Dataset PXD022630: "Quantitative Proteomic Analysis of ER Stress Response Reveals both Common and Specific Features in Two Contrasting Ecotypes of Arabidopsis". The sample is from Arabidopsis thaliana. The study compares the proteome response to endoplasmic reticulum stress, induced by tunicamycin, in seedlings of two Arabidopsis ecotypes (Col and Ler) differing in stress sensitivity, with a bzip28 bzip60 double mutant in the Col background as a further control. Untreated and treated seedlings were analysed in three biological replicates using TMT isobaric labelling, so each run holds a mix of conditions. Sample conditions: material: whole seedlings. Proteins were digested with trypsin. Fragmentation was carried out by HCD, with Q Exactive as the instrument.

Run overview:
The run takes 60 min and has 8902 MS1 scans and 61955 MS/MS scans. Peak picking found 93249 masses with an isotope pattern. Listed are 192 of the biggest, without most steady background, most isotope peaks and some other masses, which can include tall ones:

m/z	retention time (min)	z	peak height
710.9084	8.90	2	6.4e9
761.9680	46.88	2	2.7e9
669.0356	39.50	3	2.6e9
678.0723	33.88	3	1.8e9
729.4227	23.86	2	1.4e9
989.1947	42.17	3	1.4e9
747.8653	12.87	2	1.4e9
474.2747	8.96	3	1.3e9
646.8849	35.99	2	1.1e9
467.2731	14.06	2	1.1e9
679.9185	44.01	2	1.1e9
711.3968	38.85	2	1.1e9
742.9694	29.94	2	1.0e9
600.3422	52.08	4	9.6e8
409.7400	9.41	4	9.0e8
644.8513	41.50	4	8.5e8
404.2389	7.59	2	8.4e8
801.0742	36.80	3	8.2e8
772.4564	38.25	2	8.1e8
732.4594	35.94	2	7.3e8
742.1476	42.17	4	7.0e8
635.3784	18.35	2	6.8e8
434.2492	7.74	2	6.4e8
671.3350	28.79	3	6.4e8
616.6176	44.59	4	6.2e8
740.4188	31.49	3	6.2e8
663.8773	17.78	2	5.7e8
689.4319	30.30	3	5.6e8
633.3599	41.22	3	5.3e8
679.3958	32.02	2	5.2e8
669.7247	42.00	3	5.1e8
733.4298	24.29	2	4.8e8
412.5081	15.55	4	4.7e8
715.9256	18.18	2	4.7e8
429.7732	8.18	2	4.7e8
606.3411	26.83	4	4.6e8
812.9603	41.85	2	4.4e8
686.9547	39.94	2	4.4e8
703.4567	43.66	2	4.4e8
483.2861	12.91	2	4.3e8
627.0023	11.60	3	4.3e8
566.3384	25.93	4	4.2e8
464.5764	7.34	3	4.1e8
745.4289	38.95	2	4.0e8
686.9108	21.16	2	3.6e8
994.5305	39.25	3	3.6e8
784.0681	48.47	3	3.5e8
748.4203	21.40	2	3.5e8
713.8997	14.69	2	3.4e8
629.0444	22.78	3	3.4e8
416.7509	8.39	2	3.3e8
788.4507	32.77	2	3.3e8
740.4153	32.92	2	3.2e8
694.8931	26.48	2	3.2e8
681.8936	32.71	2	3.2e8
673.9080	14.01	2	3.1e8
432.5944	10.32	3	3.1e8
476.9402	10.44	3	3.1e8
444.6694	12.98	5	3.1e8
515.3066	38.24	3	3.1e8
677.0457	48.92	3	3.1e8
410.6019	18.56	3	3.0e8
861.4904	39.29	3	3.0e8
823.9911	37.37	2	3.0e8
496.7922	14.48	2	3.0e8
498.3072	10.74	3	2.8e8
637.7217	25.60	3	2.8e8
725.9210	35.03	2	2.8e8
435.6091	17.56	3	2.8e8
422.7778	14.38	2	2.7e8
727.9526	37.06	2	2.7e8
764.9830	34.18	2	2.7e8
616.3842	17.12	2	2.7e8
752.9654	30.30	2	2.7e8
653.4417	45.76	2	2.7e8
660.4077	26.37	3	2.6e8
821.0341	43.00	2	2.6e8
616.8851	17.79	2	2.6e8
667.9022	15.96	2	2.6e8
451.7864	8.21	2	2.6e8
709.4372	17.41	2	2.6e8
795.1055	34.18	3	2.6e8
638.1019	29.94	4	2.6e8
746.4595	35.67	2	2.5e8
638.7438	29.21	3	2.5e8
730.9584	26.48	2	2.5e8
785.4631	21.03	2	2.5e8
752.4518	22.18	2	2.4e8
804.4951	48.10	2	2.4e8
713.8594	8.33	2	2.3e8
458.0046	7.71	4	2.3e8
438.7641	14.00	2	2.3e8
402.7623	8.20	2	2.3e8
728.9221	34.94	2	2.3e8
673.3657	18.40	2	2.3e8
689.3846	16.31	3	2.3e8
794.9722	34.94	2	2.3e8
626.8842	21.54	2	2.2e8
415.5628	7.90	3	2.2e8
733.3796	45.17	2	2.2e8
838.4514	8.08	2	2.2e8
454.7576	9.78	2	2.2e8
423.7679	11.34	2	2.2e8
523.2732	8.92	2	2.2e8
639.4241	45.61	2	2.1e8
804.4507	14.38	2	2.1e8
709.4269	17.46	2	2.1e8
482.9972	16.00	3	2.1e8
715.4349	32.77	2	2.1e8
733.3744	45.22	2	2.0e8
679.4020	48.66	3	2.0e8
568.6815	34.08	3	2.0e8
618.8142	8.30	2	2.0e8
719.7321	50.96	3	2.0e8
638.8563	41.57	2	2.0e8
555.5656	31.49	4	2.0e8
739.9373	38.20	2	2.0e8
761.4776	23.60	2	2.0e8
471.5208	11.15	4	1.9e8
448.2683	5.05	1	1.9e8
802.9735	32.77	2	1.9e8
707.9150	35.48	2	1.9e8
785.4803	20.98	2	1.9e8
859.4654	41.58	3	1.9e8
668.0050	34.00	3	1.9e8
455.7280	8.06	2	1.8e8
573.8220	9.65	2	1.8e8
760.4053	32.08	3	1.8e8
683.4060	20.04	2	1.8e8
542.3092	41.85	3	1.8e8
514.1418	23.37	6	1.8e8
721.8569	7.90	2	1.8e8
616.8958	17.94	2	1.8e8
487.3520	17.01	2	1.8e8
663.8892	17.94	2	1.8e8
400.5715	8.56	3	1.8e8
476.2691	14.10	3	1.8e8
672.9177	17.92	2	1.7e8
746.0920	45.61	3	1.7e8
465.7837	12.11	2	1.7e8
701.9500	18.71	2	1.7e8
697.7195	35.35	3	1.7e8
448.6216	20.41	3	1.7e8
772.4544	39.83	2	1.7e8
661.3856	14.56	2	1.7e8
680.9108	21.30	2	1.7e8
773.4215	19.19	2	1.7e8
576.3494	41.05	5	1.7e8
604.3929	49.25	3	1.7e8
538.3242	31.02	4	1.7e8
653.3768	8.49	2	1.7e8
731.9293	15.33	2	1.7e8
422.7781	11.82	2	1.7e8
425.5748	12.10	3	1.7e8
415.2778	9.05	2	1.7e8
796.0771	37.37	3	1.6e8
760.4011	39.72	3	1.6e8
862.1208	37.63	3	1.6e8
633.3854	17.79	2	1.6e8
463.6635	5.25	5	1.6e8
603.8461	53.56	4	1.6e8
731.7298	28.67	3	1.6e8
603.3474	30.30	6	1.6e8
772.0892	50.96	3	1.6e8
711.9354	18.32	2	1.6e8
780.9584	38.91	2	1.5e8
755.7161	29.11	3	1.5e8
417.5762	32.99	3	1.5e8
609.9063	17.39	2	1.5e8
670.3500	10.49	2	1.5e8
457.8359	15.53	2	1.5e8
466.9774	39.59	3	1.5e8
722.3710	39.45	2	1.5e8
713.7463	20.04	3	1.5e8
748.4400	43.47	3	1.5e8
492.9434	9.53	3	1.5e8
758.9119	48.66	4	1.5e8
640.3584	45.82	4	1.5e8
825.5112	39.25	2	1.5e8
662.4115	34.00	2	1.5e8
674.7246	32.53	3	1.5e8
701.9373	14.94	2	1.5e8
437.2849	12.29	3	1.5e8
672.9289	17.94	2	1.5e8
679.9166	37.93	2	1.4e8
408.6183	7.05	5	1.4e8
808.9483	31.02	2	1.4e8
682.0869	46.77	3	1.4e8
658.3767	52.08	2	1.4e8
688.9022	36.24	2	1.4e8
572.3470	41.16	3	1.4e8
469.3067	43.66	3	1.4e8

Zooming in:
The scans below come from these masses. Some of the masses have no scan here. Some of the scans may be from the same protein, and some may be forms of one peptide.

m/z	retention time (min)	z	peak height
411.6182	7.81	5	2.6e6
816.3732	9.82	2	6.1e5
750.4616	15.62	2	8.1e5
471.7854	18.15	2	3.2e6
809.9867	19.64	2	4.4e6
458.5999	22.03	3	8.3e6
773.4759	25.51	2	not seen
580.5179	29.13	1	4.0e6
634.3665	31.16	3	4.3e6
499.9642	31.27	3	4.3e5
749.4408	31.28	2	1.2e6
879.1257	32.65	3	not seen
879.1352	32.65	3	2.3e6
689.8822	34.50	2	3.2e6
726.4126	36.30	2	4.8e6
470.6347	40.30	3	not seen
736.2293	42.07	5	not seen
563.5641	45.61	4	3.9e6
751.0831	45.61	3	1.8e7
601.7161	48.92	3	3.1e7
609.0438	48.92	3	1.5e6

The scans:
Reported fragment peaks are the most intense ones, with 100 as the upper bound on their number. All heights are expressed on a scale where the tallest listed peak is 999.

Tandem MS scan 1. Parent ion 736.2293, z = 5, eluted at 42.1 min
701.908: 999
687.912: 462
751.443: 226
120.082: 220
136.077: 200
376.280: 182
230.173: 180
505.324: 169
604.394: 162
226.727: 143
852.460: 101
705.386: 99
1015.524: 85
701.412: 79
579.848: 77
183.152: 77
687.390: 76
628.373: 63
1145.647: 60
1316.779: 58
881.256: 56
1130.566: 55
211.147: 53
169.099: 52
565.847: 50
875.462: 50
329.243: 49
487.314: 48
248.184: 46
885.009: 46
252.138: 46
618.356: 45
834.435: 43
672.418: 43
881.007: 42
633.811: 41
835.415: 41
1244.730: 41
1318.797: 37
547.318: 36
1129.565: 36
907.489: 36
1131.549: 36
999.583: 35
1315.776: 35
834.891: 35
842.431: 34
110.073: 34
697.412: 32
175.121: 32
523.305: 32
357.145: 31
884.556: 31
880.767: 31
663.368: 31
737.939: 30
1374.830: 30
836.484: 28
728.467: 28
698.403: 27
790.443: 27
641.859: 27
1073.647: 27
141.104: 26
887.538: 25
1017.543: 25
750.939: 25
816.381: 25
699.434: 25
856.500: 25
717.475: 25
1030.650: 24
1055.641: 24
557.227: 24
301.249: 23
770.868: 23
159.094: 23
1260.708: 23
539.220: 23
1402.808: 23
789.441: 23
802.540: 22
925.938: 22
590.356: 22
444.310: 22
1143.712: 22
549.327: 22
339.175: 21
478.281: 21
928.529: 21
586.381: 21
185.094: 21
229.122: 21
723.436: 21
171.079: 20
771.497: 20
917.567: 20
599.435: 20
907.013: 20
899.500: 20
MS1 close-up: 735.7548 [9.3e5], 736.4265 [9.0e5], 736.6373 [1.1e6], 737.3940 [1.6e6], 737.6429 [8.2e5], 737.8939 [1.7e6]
Assignments: no assignments
Rank 1: no reliable match

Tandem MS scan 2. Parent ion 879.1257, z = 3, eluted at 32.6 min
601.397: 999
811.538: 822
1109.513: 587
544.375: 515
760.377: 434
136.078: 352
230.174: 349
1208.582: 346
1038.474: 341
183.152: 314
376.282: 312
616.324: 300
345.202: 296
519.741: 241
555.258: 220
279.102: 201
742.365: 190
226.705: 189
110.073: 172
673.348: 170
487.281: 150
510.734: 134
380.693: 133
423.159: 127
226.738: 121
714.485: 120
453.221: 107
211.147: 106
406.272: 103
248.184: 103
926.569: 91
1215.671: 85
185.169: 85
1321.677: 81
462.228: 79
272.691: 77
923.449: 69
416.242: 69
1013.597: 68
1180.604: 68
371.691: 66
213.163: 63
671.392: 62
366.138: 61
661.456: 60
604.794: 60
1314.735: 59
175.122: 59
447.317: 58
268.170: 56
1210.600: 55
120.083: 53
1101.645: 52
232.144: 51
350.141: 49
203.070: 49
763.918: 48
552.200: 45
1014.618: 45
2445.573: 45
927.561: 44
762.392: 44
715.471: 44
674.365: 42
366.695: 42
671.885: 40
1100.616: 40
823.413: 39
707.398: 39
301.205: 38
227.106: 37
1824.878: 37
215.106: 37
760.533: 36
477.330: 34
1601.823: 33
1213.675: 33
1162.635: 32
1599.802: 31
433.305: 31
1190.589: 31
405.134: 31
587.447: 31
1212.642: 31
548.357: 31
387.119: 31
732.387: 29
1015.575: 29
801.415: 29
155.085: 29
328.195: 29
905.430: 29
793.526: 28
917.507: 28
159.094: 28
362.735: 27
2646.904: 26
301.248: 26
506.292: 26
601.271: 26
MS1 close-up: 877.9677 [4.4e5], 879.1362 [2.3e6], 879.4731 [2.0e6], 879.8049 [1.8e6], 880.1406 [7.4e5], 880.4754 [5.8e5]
Assignments: y1 +K(tmt) at 376.282; y2 +A at 447.317; y3 +P at 544.375; y3^2+ at 272.691; y4 +G at 601.397; y4^2+ at 301.205; y5 +I at 714.485; y6 +P at 811.538; y6^2+ at 406.272; y7 +D at 926.569; y8 +S at 1013.597; y10 +DS at 1215.671; y11 +V at 1314.735; b1 +(tmt)-N(deam) at 345.202; b2 +A at 416.242; b3 +A at 487.281; b4 +E at 616.324; b5 +G at 673.348; b6 +S at 760.377; b7 +Y at 923.449; b8 +D at 1038.474; b9 +A at 1109.513; b10 +V at 1208.582; b11 +I at 1321.677; b16 at 1824.878; b6-18 at 742.365; b7-18 at 905.430; b10-18 at 1190.589; a6 at 732.387; GP internal at 155.085; PI-28 internal at 183.152; VI-28 internal at 185.169; DS internal at 203.070; PI internal at 211.147; VI internal at 213.163; VD internal at 215.106; PIG internal at 268.170; YD internal at 279.102; IVD internal at 328.195; YDA internal at 350.141; SYD internal at 366.138; DSSD internal at 405.134; GSYD internal at 423.159; imm Y at 136.078; tag ion at 230.174; y7 13C at 927.561
Rank 1: (tmt)-N(deam)AAEGSYDAVIVDSSDPIGPAK(tmt), strong, 90%
Protein: Spermidine synthase 1 (SPDSYN1, Q9ZUB3)

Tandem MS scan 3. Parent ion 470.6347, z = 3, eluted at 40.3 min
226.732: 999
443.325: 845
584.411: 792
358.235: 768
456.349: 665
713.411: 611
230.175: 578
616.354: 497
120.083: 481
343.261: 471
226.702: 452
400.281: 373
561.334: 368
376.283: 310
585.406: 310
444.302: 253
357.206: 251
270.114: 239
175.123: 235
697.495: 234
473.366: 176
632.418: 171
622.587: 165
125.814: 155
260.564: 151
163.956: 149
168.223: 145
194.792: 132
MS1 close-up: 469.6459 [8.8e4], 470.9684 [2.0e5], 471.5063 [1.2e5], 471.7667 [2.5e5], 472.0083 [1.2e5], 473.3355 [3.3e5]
Assignments: y1 +R at 175.123; y4 +LVG at 444.302; y6 +GD at 616.354; y7 +P at 713.411; y7^2+ at 357.206; b1 +(tmt)-L at 343.261; b2 +L at 456.349; b3 +Q at 584.411; b4 +L at 697.495; PGD internal at 270.114; tag ion at 230.175; b3 13C at 585.406
Rank 1: (tmt)-LLQLPGDLVGR, very strong, 99%
Protein: Uncharacterized aarF domain-containing protein kinase At1g71810, chloroplastic (At1g71810, Q94BU1)

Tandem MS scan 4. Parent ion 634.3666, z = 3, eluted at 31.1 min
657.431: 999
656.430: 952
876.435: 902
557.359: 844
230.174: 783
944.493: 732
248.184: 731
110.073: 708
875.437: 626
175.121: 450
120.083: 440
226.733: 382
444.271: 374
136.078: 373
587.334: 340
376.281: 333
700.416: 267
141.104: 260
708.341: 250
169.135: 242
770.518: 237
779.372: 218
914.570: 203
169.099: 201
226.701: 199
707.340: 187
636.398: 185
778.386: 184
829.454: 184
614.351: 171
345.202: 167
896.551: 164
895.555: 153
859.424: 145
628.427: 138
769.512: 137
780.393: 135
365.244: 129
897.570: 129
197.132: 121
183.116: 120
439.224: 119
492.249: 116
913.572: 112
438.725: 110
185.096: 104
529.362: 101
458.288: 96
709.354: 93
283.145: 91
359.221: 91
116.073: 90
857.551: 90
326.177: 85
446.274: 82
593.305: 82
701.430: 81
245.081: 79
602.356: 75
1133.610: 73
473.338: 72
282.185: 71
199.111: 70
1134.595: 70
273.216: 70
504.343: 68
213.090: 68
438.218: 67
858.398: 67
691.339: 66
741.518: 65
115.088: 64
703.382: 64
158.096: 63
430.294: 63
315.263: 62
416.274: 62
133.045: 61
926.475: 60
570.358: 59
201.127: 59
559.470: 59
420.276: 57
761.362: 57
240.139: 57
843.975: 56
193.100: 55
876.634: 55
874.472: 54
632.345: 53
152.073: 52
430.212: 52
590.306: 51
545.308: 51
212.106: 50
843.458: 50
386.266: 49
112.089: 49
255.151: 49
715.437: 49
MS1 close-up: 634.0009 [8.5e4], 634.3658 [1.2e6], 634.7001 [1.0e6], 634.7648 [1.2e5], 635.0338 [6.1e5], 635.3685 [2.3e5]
Assignments: y1 +R at 175.121; y4 +STE at 492.249; y5 +T at 593.305; y6 +N at 707.340; y7 +A at 778.386; y8 +P at 875.437; y8^2+ at 438.218; b1 +(tmt)-D at 345.202; b2 +V at 444.271; b3 +I at 557.359; b4 +V at 656.430; b5 +I at 769.512; b7 +SG at 913.572; y1-17 at 158.096; y7-17 at 761.362; y8-17 at 858.398; b7-18 at 895.555; a2 at 416.274; a3 at 529.362; a4 at 628.427; a5 at 741.518; LPA internal at 282.185; PAN internal at 283.145; imm R-17 at 112.089; tag ion at 230.174; b7-18 13C at 896.551; b7-18 13C2 at 897.570
Rank 1: (tmt)-DVIVISGLPANTSTER, very strong, 99%
Protein: Abscisic acid receptor PYR1 (PYR1, O49686)

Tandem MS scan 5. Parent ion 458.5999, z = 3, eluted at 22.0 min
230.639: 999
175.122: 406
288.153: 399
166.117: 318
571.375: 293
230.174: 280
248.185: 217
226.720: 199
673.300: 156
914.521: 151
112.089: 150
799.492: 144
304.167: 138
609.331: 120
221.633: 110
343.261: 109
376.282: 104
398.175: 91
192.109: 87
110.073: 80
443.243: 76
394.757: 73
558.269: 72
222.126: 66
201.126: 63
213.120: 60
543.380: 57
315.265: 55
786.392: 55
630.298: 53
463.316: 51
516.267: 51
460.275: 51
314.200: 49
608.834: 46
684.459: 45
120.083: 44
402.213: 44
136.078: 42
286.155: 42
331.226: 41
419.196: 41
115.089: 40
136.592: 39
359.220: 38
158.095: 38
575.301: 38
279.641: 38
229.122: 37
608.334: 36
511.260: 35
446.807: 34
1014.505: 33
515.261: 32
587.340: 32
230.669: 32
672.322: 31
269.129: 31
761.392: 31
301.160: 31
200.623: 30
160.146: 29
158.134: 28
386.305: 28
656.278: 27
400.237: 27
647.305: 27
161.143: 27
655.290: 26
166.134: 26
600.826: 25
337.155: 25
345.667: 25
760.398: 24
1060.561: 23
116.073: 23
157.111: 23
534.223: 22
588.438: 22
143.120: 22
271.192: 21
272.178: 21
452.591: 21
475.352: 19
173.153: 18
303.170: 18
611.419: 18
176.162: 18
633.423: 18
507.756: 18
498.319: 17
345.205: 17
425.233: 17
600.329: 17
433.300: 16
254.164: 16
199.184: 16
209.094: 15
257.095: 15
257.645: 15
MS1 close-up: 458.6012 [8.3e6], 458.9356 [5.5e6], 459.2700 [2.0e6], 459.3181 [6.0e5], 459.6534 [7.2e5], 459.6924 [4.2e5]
Assignments: y1 +R at 175.122; y2 +R at 331.226; y2^2+ at 166.117; y3 +E at 460.275; y3^2+ at 230.639; y4 +D at 575.301; y4^2+ at 288.153; y5^2+ +D at 345.667; y6^2+ +L at 402.213; y8^2+ +DI at 516.267; b1 +(tmt)-L at 343.261; b3 +DI at 571.375; b4 +L at 684.459; b5 +D at 799.492; b6 +D at 914.521; b8^2+ +ER at 600.329; y1-18 at 157.111; y1-17 at 158.095; y2-17 at 314.200; y3-17 at 443.243; y3-18^2+ at 221.633; y3-17^2+ at 222.126; y4-17 at 558.269; y4-17^2+ at 279.641; y5-18 at 672.322; y5-17 at 673.300; y5-17^2+ at 337.155; y6-17 at 786.392; y8-17 at 1014.505; y8-17^2+ at 507.756; a1 at 315.265; a3 at 543.380; p-18^3+ at 452.591; DI-28 internal at 201.126; DI internal at 229.122; ER internal at 286.155; imm R-17 at 112.089; tag ion at 230.174
Rank 1: (tmt)-LDILDDERR, very strong, 99%
Protein: Abscisic acid receptor PYR1 (PYR1, O49686)

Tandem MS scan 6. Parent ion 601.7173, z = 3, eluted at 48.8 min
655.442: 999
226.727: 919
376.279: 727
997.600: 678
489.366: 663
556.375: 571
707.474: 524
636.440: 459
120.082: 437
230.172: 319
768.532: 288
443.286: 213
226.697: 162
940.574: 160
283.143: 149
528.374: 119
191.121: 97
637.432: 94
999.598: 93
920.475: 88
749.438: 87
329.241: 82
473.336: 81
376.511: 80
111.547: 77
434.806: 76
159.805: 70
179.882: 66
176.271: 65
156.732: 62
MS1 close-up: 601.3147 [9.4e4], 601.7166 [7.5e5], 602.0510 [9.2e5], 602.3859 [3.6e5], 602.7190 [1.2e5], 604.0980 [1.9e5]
Assignments: y1 +K(tmt) at 376.279; y2 +L at 489.366; y3 +F at 636.440; y4 +A at 707.474; b1 +(tmt)-V at 329.241; b2 +N at 443.286; b3 +L at 556.375; b4 +V at 655.442; b5 +I at 768.532; b7 +GD at 940.574; b8 +G at 997.600; b4-18 at 637.432; a3 at 528.374; imm F at 120.082; tag ion at 230.172
Rank 1: (tmt)-VNLVIGDGVAFLK(tmt), very strong, 99%
Protein: Spermidine synthase 1 (SPDSYN1, Q9ZUB3)

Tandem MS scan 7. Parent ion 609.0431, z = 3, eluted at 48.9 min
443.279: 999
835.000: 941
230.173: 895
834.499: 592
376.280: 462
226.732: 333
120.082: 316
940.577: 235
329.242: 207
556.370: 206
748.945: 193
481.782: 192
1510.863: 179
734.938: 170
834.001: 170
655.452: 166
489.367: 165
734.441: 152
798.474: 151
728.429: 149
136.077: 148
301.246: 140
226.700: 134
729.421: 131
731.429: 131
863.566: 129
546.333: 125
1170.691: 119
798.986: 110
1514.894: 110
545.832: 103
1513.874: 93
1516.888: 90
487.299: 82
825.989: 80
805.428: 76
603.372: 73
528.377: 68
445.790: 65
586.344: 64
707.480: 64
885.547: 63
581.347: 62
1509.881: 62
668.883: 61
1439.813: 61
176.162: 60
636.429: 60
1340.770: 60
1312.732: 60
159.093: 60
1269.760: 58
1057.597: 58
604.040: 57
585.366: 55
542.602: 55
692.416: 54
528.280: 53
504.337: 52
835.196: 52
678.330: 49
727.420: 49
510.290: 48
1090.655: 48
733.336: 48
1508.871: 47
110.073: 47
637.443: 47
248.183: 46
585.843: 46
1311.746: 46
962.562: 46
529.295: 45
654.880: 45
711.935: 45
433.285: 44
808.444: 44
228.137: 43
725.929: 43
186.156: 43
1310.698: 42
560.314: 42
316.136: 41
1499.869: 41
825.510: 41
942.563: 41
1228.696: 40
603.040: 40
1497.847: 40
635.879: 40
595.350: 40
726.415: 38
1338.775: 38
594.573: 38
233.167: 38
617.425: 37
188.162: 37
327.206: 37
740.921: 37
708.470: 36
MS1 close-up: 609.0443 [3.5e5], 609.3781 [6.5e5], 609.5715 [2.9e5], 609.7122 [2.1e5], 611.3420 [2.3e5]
Relative to scan 6, the neutral mass is about 21.98 Da heavier. The peaks in common include scan 6's b1, b2, b3, b4, y1, y2, y3 and y4. Shifted by that mass: scan 6's b7 to 962.562.
Assignments: y1 +K(tmt) at 376.280; y2 +L at 489.367; y3 +F at 636.429; y4 +A at 707.480; y6 +GV at 863.566; y8 +GD(na) at 1057.597; y8^2+ at 529.295; y9 +I at 1170.691; y9^2+ at 585.843; y10 +V at 1269.760; y12^2+ +NL at 748.945; b1 +(tmt)-V at 329.242; b2 +N at 443.279; b3 +L at 556.370; b4 +V at 655.452; b7 +IGD(na) at 962.562; b4-18 at 637.443; a1 at 301.246; a3 at 528.377; p-18^3+ at 603.040; p-17^3+ at 603.372; GVA internal at 228.137; NLV internal at 327.206; imm F at 120.082; tag ion at 230.173; y9^2+ 13C at 586.344
Rank 1: (tmt)-VNLVIGDGVAFLK(tmt) and a sodium ion in place of a proton (+21.982 Da), position not fixed by the fragments, strong, 90%
Protein: Spermidine synthase 1 (SPDSYN1, Q9ZUB3)

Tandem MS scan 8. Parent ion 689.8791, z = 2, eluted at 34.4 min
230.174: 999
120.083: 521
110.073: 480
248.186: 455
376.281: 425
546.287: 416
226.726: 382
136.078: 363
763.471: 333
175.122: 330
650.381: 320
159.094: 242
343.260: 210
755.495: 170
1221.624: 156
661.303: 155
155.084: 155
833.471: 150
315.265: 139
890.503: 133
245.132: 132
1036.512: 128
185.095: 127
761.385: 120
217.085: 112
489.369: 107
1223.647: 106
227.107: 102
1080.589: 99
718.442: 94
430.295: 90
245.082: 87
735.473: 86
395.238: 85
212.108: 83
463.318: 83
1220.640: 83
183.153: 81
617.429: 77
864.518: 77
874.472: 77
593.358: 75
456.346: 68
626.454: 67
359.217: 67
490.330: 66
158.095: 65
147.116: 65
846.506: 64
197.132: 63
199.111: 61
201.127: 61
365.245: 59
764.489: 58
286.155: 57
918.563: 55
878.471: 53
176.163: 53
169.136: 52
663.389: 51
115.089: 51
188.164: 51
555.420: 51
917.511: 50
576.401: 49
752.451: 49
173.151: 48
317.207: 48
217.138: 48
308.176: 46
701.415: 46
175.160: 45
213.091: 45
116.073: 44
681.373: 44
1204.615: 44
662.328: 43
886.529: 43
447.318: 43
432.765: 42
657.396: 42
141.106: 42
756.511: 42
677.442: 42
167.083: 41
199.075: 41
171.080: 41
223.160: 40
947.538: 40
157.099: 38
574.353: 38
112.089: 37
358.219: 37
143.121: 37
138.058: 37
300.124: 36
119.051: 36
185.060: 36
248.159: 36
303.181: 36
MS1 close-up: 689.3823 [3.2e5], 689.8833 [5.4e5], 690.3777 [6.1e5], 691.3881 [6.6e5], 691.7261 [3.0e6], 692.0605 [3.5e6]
Assignments: y1 +R at 175.122; y2 +Q at 303.181; y4 +GW at 546.287; y8 at 1036.512; b1 +(tmt)-L at 343.260; b2 +F at 490.330; b4 +LD at 718.442; b5 +N(deam) at 833.471; b6 +G at 890.503; y1-17 at 158.095; y2-17 at 286.155; a1 at 315.265; p-17^2+ at 681.373; imm R-17 at 112.089; imm F at 120.083; imm W at 159.094; tag ion at 230.174
Rank 1: (tmt)-LFLDN(deam)GWQR, very strong, 99%
Protein: Leucine carboxyl methyltransferase 1 homolog (LCMT1, Q8VY08)

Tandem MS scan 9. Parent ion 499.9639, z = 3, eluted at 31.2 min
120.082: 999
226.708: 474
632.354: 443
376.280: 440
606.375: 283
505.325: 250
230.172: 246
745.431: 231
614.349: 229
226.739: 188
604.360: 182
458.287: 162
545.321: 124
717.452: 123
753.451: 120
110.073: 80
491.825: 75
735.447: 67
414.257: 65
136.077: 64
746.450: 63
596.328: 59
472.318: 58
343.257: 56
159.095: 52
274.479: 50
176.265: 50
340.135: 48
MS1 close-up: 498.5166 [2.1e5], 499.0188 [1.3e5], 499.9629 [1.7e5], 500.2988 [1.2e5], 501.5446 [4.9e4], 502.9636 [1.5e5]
Assignments: y1 +K(tmt) at 376.280; y2 +E at 505.325; y3 +T at 606.375; y4 +F at 753.451; b1 +(tmt)-L at 343.257; b2 +N(deam) at 458.287; b3 +S at 545.321; b4 +S at 632.354; b5 +I at 745.431; b4-18 at 614.349; a4 at 604.360; a5 at 717.452; imm F at 120.082; tag ion at 230.172
Rank 1: (tmt)-LN(deam)SSIFTEK(tmt), very strong, 99%
Protein: Pentatricopeptide repeat-containing protein At5g46580, chloroplastic (At5g46580, Q9LS25)

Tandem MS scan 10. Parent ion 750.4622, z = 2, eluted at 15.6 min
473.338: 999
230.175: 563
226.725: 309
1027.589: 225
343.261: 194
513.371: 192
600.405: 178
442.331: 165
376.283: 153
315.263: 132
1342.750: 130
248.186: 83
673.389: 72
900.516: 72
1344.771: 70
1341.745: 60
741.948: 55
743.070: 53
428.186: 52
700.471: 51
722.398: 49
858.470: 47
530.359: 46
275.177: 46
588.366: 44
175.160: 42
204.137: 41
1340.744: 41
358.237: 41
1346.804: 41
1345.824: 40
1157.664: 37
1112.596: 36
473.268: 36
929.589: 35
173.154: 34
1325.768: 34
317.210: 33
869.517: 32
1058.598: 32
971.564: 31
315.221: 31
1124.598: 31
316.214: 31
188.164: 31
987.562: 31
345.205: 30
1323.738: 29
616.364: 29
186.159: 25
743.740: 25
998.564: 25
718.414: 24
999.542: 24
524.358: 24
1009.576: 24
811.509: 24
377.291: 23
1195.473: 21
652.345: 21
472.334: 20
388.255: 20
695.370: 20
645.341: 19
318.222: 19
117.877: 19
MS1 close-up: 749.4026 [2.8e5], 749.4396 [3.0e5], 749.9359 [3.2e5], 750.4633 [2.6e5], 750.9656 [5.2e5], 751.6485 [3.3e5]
Assignments: y1 +K(tmt) at 376.283; y2 +P at 473.338; y3 +D at 588.366; y6 +PNT at 900.516; y7 +S at 987.562; y8 +A at 1058.598; y9 +V at 1157.664; b1 +(tmt)-I at 343.261; b2 +V at 442.331; b3 +A at 513.371; b4 +S at 600.405; b6 +PN at 811.509; b8 +TD at 1027.589; b8-18 at 1009.576; a1 at 315.263; p-17^2+ at 741.948; PNTD internal at 428.186; tag ion at 230.175; y1 13C at 377.291
Rank 1: (tmt)-IVASPNTDPK(tmt), very strong, 99%
Protein: Serine/threonine protein phosphatase 2A 55 kDa regulatory subunit B' delta isoform (B'DELTA, Q9ZQY6)
Probable second peptide in the scan: (tmt)-DAGVTQGLGPK(tmt), 2+, precursor 750.96. Ions: b3 at 473.268; y3 at 530.359; b5 at 673.389; y5 at 700.471; b7 at 858.470; y7 at 929.589; b8 at 971.564

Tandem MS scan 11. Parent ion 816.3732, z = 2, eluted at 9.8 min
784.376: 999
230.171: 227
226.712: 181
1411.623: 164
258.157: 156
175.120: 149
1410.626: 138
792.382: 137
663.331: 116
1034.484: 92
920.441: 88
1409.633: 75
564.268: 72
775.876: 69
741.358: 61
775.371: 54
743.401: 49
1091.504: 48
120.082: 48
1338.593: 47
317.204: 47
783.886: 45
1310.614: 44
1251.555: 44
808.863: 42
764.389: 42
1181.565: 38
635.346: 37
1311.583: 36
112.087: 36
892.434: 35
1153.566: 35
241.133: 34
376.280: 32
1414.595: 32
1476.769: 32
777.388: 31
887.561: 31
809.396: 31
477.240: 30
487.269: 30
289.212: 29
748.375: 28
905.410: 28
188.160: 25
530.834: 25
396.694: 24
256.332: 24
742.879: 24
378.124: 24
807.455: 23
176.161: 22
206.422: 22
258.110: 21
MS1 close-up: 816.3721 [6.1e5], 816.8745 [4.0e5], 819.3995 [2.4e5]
Assignments: y1 +R at 175.120; b1 +(tmt)-S at 317.204; b2 +C(cam) at 477.240; b3 +S at 564.268; b4 +V at 663.331; b5 +E at 792.382; b6 +Q at 920.441; b7 +N at 1034.484; b8 +F at 1181.565; y2-64 at 258.157; y7-64 at 905.410; y9-64 at 1091.504; y10-64 at 1251.555; a1 at 289.212; a4 at 635.346; a5 at 764.389; a6 at 892.434; a8 at 1153.566; p-64^2+ at 784.376; imm R-17 at 112.087; imm F at 120.082; tag ion at 230.171
Rank 1: (tmt)-SC(cam)SVEQNFEM(ox)R, strong, 90%
Protein: Abscisic acid receptor PYR1 (PYR1, O49686)

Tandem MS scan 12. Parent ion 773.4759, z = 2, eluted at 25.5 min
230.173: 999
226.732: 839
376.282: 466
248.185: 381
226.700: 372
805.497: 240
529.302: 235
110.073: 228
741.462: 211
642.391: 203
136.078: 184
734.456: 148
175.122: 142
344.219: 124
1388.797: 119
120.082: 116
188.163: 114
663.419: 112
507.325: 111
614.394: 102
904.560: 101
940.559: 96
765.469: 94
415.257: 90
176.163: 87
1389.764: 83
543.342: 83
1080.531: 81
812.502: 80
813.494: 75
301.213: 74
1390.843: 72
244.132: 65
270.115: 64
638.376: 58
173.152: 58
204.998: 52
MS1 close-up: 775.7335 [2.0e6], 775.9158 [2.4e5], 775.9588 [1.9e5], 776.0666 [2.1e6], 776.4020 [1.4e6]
Assignments: y1 +K(tmt) at 376.282; y2 +M at 507.325; y4 +GV at 663.419; y5 +A at 734.456; y6 +A at 805.497; y7 +V at 904.560; b1 +(tmt)-N at 344.219; b2 +A at 415.257; b3 +N at 529.302; b4 +L at 642.391; b5 +V at 741.462; b6 +A at 812.502; b8 +AG at 940.559; a4 at 614.394; tag ion at 230.173; b6 13C at 813.494
Rank 1: (tmt)-NANLVAAGVMK(tmt), very strong, 99%
Protein: Uncharacterized protein At3g51100 (At3g51100, Q0WSI3)

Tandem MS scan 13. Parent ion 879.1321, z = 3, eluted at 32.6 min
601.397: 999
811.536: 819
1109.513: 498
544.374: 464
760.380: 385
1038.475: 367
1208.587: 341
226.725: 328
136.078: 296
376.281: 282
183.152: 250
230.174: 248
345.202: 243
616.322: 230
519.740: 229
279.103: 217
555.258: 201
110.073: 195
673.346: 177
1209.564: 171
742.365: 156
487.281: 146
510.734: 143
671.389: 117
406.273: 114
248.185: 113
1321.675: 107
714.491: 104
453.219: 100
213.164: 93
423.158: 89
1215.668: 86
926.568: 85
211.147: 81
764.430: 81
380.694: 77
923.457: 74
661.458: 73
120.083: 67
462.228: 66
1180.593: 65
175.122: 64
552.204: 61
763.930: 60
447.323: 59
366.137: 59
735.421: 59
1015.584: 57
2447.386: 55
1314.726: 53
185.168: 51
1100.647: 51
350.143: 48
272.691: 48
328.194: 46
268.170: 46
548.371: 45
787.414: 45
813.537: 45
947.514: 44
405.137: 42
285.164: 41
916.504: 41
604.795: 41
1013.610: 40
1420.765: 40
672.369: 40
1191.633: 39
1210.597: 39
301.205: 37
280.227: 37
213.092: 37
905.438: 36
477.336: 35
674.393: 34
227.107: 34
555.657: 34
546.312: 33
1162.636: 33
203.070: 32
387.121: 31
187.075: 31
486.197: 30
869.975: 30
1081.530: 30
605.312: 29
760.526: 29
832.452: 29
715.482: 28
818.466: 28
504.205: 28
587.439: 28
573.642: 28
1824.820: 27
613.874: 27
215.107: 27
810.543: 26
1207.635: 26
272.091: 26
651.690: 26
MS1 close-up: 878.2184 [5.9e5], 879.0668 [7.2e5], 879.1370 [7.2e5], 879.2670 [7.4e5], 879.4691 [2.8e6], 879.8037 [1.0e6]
The same precursor as scan 2 and at about the same time. Shared peaks include scan 2's y4^2+, y5, y6, y6^2+, y7, y8, y10 and y11.
Assignments: y1 +K(tmt) at 376.281; y2 +A at 447.323; y3 +P at 544.374; y3^2+ at 272.691; y4 +G at 601.397; y4^2+ at 301.205; y5 +I at 714.491; y6 +P at 811.536; y6^2+ at 406.273; y7 +D at 926.568; y8 +S at 1013.610; y9 +S at 1100.647; y10 +D at 1215.668; y11 +V at 1314.726; b1 +(tmt)-N(deam) at 345.202; b3 +AA at 487.281; b4 +E at 616.322; b5 +G at 673.346; b6 +S at 760.380; b7 +Y at 923.457; b8 +D at 1038.475; b9 +A at 1109.513; b10 +V at 1208.587; b11 +I at 1321.675; b12 +V at 1420.765; b6-18 at 742.365; b7-18 at 905.438; a9 at 1081.530; a10 at 1180.593; PI-28 internal at 183.152; VI-28 internal at 185.168; EG internal at 187.075; DS internal at 203.070; PI internal at 211.147; DP internal at 213.092; VI internal at 213.164; VD internal at 215.107; PIG internal at 268.170; YD internal at 279.103; IVD internal at 328.194; YDA internal at 350.143; SYD internal at 366.137; DSSD internal at 405.137; GSYD internal at 423.158; imm Y at 136.078; tag ion at 230.174; y5 13C at 715.482
Rank 1: (tmt)-N(deam)AAEGSYDAVIVDSSDPIGPAK(tmt), very strong, 99%
Protein: Spermidine synthase 1 (SPDSYN1, Q9ZUB3)

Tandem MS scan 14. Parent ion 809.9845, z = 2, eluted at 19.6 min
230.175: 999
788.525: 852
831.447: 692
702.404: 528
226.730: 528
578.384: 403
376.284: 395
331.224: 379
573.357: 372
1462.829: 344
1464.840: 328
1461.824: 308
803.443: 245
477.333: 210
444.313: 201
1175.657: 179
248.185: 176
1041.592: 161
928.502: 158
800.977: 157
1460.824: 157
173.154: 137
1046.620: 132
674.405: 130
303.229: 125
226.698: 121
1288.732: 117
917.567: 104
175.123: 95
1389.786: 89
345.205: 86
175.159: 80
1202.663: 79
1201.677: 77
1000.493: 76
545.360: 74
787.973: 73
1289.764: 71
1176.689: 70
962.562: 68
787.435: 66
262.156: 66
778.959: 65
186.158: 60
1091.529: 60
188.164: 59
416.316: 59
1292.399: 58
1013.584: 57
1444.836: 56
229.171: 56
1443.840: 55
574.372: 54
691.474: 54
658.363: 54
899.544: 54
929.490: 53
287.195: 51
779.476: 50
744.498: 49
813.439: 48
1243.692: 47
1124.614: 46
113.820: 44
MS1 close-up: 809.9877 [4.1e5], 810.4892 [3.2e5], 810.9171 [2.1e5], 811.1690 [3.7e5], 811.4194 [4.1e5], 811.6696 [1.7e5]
Assignments: y1 +K(tmt) at 376.284; y2 +T at 477.333; y3 +T at 578.384; y4 +I at 691.474; y5 +P at 788.525; y6 +E at 917.567; y7 +E at 1046.620; y8 +E at 1175.657; y9 +L at 1288.732; b1 +(tmt)-T at 331.224; b2 +L at 444.313; b3 +E at 573.357; b4 +E at 702.404; b5 +E at 831.447; b6 +P at 928.502; b7 +I at 1041.592; b9 +TT at 1243.692; b5-18 at 813.439; a1 at 303.229; a2 at 416.316; a3 at 545.360; a4 at 674.405; a5 at 803.443; a7 at 1013.584; p-18^2+ at 800.977; tag ion at 230.175; b6 13C at 929.490
Rank 1: (tmt)-TLEEEPITTK(tmt), very strong, 99%
Protein: Pentatricopeptide repeat-containing protein At5g46580, chloroplastic (At5g46580, Q9LS25)

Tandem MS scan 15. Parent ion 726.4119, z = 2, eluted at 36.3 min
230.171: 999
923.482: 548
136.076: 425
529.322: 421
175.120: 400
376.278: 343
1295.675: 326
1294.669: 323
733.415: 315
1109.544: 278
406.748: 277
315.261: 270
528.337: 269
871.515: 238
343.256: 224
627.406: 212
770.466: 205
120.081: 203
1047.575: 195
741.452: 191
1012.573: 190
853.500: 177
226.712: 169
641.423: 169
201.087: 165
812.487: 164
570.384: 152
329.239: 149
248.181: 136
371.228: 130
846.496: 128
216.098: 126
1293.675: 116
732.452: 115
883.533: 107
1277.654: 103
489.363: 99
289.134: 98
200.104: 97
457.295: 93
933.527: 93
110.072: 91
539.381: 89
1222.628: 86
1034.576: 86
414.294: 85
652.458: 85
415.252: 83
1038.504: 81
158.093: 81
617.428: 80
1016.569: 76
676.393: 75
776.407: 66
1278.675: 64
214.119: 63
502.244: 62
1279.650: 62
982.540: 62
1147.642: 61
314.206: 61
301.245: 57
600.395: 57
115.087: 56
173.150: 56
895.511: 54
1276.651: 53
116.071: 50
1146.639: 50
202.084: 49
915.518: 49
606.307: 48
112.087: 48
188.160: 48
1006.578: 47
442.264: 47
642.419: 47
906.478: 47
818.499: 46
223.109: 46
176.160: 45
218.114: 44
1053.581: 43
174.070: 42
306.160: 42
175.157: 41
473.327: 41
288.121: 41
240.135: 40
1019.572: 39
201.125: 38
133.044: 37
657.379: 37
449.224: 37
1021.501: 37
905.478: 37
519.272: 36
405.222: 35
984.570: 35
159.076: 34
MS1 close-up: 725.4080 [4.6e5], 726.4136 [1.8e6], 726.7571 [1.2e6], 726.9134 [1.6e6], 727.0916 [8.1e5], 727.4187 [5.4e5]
Assignments: y1 +R at 175.120; y2 +M at 306.160; y3 +V at 405.222; y4 +N at 519.272; y5 +S at 606.307; y7 +GL at 776.407; y8 +F at 923.482; y9 +D at 1038.504; y10 +A at 1109.544; b1 +(tmt)-I at 343.256; b2 +A at 414.294; b3 +D at 529.322; b4 +F at 676.393; b5 +G at 733.415; b6 +L at 846.496; b7 +S at 933.527; b8 +N at 1047.575; b9 +V at 1146.639; y1-17 at 158.093; y2-17 at 289.134; y4-17 at 502.244; y8-18 at 905.478; b7-18 at 915.518; a1 at 315.261; a6 at 818.499; a8 at 1019.572; imm R-17 at 112.087; imm F at 120.081; tag ion at 230.171; b9 13C at 1147.642
Rank 1: (tmt)-IADFGLSNVMR, very strong, 99%
Protein: SNF1-related protein kinase catalytic subunit alpha KIN11 (KIN11, P92958)

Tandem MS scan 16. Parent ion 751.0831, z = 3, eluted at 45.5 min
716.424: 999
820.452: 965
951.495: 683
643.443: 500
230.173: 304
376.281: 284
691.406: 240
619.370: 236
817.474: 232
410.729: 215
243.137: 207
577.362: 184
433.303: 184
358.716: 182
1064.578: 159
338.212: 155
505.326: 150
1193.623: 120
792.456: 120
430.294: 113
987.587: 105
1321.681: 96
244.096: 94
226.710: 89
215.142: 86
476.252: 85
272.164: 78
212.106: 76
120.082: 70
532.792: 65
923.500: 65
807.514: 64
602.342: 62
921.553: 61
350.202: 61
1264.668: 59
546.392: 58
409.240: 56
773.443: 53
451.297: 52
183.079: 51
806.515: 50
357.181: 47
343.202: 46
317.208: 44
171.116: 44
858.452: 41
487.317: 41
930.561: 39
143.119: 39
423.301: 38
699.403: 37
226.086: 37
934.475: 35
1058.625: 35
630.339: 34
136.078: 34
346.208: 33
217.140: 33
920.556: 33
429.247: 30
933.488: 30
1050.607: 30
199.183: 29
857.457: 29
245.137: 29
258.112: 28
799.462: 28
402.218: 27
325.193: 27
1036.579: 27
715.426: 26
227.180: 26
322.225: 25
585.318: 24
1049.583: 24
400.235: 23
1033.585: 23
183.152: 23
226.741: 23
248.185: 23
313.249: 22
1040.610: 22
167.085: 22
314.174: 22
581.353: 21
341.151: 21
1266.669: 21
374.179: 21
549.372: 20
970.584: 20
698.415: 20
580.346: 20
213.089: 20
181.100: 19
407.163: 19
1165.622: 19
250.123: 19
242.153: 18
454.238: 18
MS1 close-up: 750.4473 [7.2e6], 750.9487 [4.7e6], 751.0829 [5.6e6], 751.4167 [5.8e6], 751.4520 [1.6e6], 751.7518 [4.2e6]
Assignments: y1 +K(tmt) at 376.281; y2 +E at 505.326; y3 +N at 619.370; y4 +P at 716.424; y4^2+ at 358.716; y5 +T at 817.474; y5^2+ at 409.240; y6 +L at 930.561; y7 +G at 987.587; y8 +A at 1058.625; b1 +(tmt)-S at 317.208; b2 +L at 430.294; b3 +F at 577.362; b4 +N at 691.406; b5 +E at 820.452; b6 +M at 951.495; b7 +L at 1064.578; b8 +E at 1193.623; b9 +A at 1264.668; b10 +G at 1321.681; y2-18 at 487.317; y3-17 at 602.342; y4-18 at 698.415; y4-17 at 699.403; y4-17^2+ at 350.202; y5-18 at 799.462; y5-18^2+ at 400.235; y8-18 at 1040.610; b6-18 at 933.488; b6-17 at 934.475; a3 at 549.372; a5 at 792.456; a6 at 923.500; a7 at 1036.579; a8 at 1165.622; GL-28 internal at 143.119; GL internal at 171.116; PN internal at 212.106; LT internal at 215.142; ML-28 internal at 217.140; NE-18 internal at 226.086; AGL internal at 242.153; LE internal at 243.137; NE internal at 244.096; ML internal at 245.137; EAG internal at 258.112; GLT internal at 272.164; LEA internal at 314.174; PNE internal at 341.151; AGLT internal at 343.202; EML internal at 374.179; imm F at 120.082; tag ion at 230.173
Rank 1: (tmt)-SLFNEMLEAGLTPNEK(tmt), very strong, 99%
Protein: Pentatricopeptide repeat-containing protein At5g46580, chloroplastic (At5g46580, Q9LS25)

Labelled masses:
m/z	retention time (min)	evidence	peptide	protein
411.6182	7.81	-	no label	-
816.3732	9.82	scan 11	(tmt)-SC(cam)SVEQNFEM(ox)R	PYR1
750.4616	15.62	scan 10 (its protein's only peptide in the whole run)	(tmt)-IVASPNTDPK(tmt)	B'DELTA (rests on one peptide)
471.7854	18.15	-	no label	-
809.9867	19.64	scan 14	(tmt)-TLEEEPITTK(tmt)	At5g46580
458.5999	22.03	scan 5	(tmt)-LDILDDERR	PYR1
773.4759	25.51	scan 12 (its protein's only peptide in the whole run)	(tmt)-NANLVAAGVMK(tmt)	Uncharacterized protein At3g51100 (Q0WSI3) (rests on one peptide)
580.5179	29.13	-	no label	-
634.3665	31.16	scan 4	(tmt)-DVIVISGLPANTSTER	PYR1
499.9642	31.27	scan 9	(tmt)-LN(deam)SSIFTEK(tmt)	At5g46580
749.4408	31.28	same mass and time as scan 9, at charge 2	(tmt)-LN(deam)SSIFTEK(tmt)	At5g46580
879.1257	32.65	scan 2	(tmt)-N(deam)AAEGSYDAVIVDSSDPIGPAK(tmt)	SPDSYN1
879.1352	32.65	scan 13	(tmt)-N(deam)AAEGSYDAVIVDSSDPIGPAK(tmt)	SPDSYN1
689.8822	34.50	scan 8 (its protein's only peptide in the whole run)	(tmt)-LFLDN(deam)GWQR	LCMT1 (rests on one peptide)
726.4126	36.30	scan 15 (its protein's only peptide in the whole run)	(tmt)-IADFGLSNVMR	KIN11 (rests on one peptide)
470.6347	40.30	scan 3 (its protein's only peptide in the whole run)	(tmt)-LLQLPGDLVGR	At1g71810 (rests on one peptide)
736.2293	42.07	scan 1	no label	-
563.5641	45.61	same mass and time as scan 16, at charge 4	(tmt)-SLFNEMLEAGLTPNEK(tmt)	At5g46580
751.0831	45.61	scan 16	(tmt)-SLFNEMLEAGLTPNEK(tmt)	At5g46580
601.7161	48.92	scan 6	(tmt)-VNLVIGDGVAFLK(tmt)	SPDSYN1
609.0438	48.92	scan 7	(tmt)-VNLVIGDGVAFLK(tmt) with a sodium ion in place of a proton (+21.982 Da) (unlocalised)	SPDSYN1

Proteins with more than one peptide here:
- Scans 2, 6, 7 and 13: 2 peptides of Spermidine synthase 1 (SPDSYN1, Q9ZUB3). These scans cover residues 176-210 of its 334 residues.
- Scans 4, 5 and 11: 3 peptides of Abscisic acid receptor PYR1 (PYR1, O49686). These scans cover residues 64-74 and 80-104 of its 191 residues.
- Scans 9, 14 and 16: 3 peptides of Pentatricopeptide repeat-containing protein At5g46580, chloroplastic (At5g46580, Q9LS25). These scans cover residues 52-61, 129-137 and 347-362 of its 711 residues.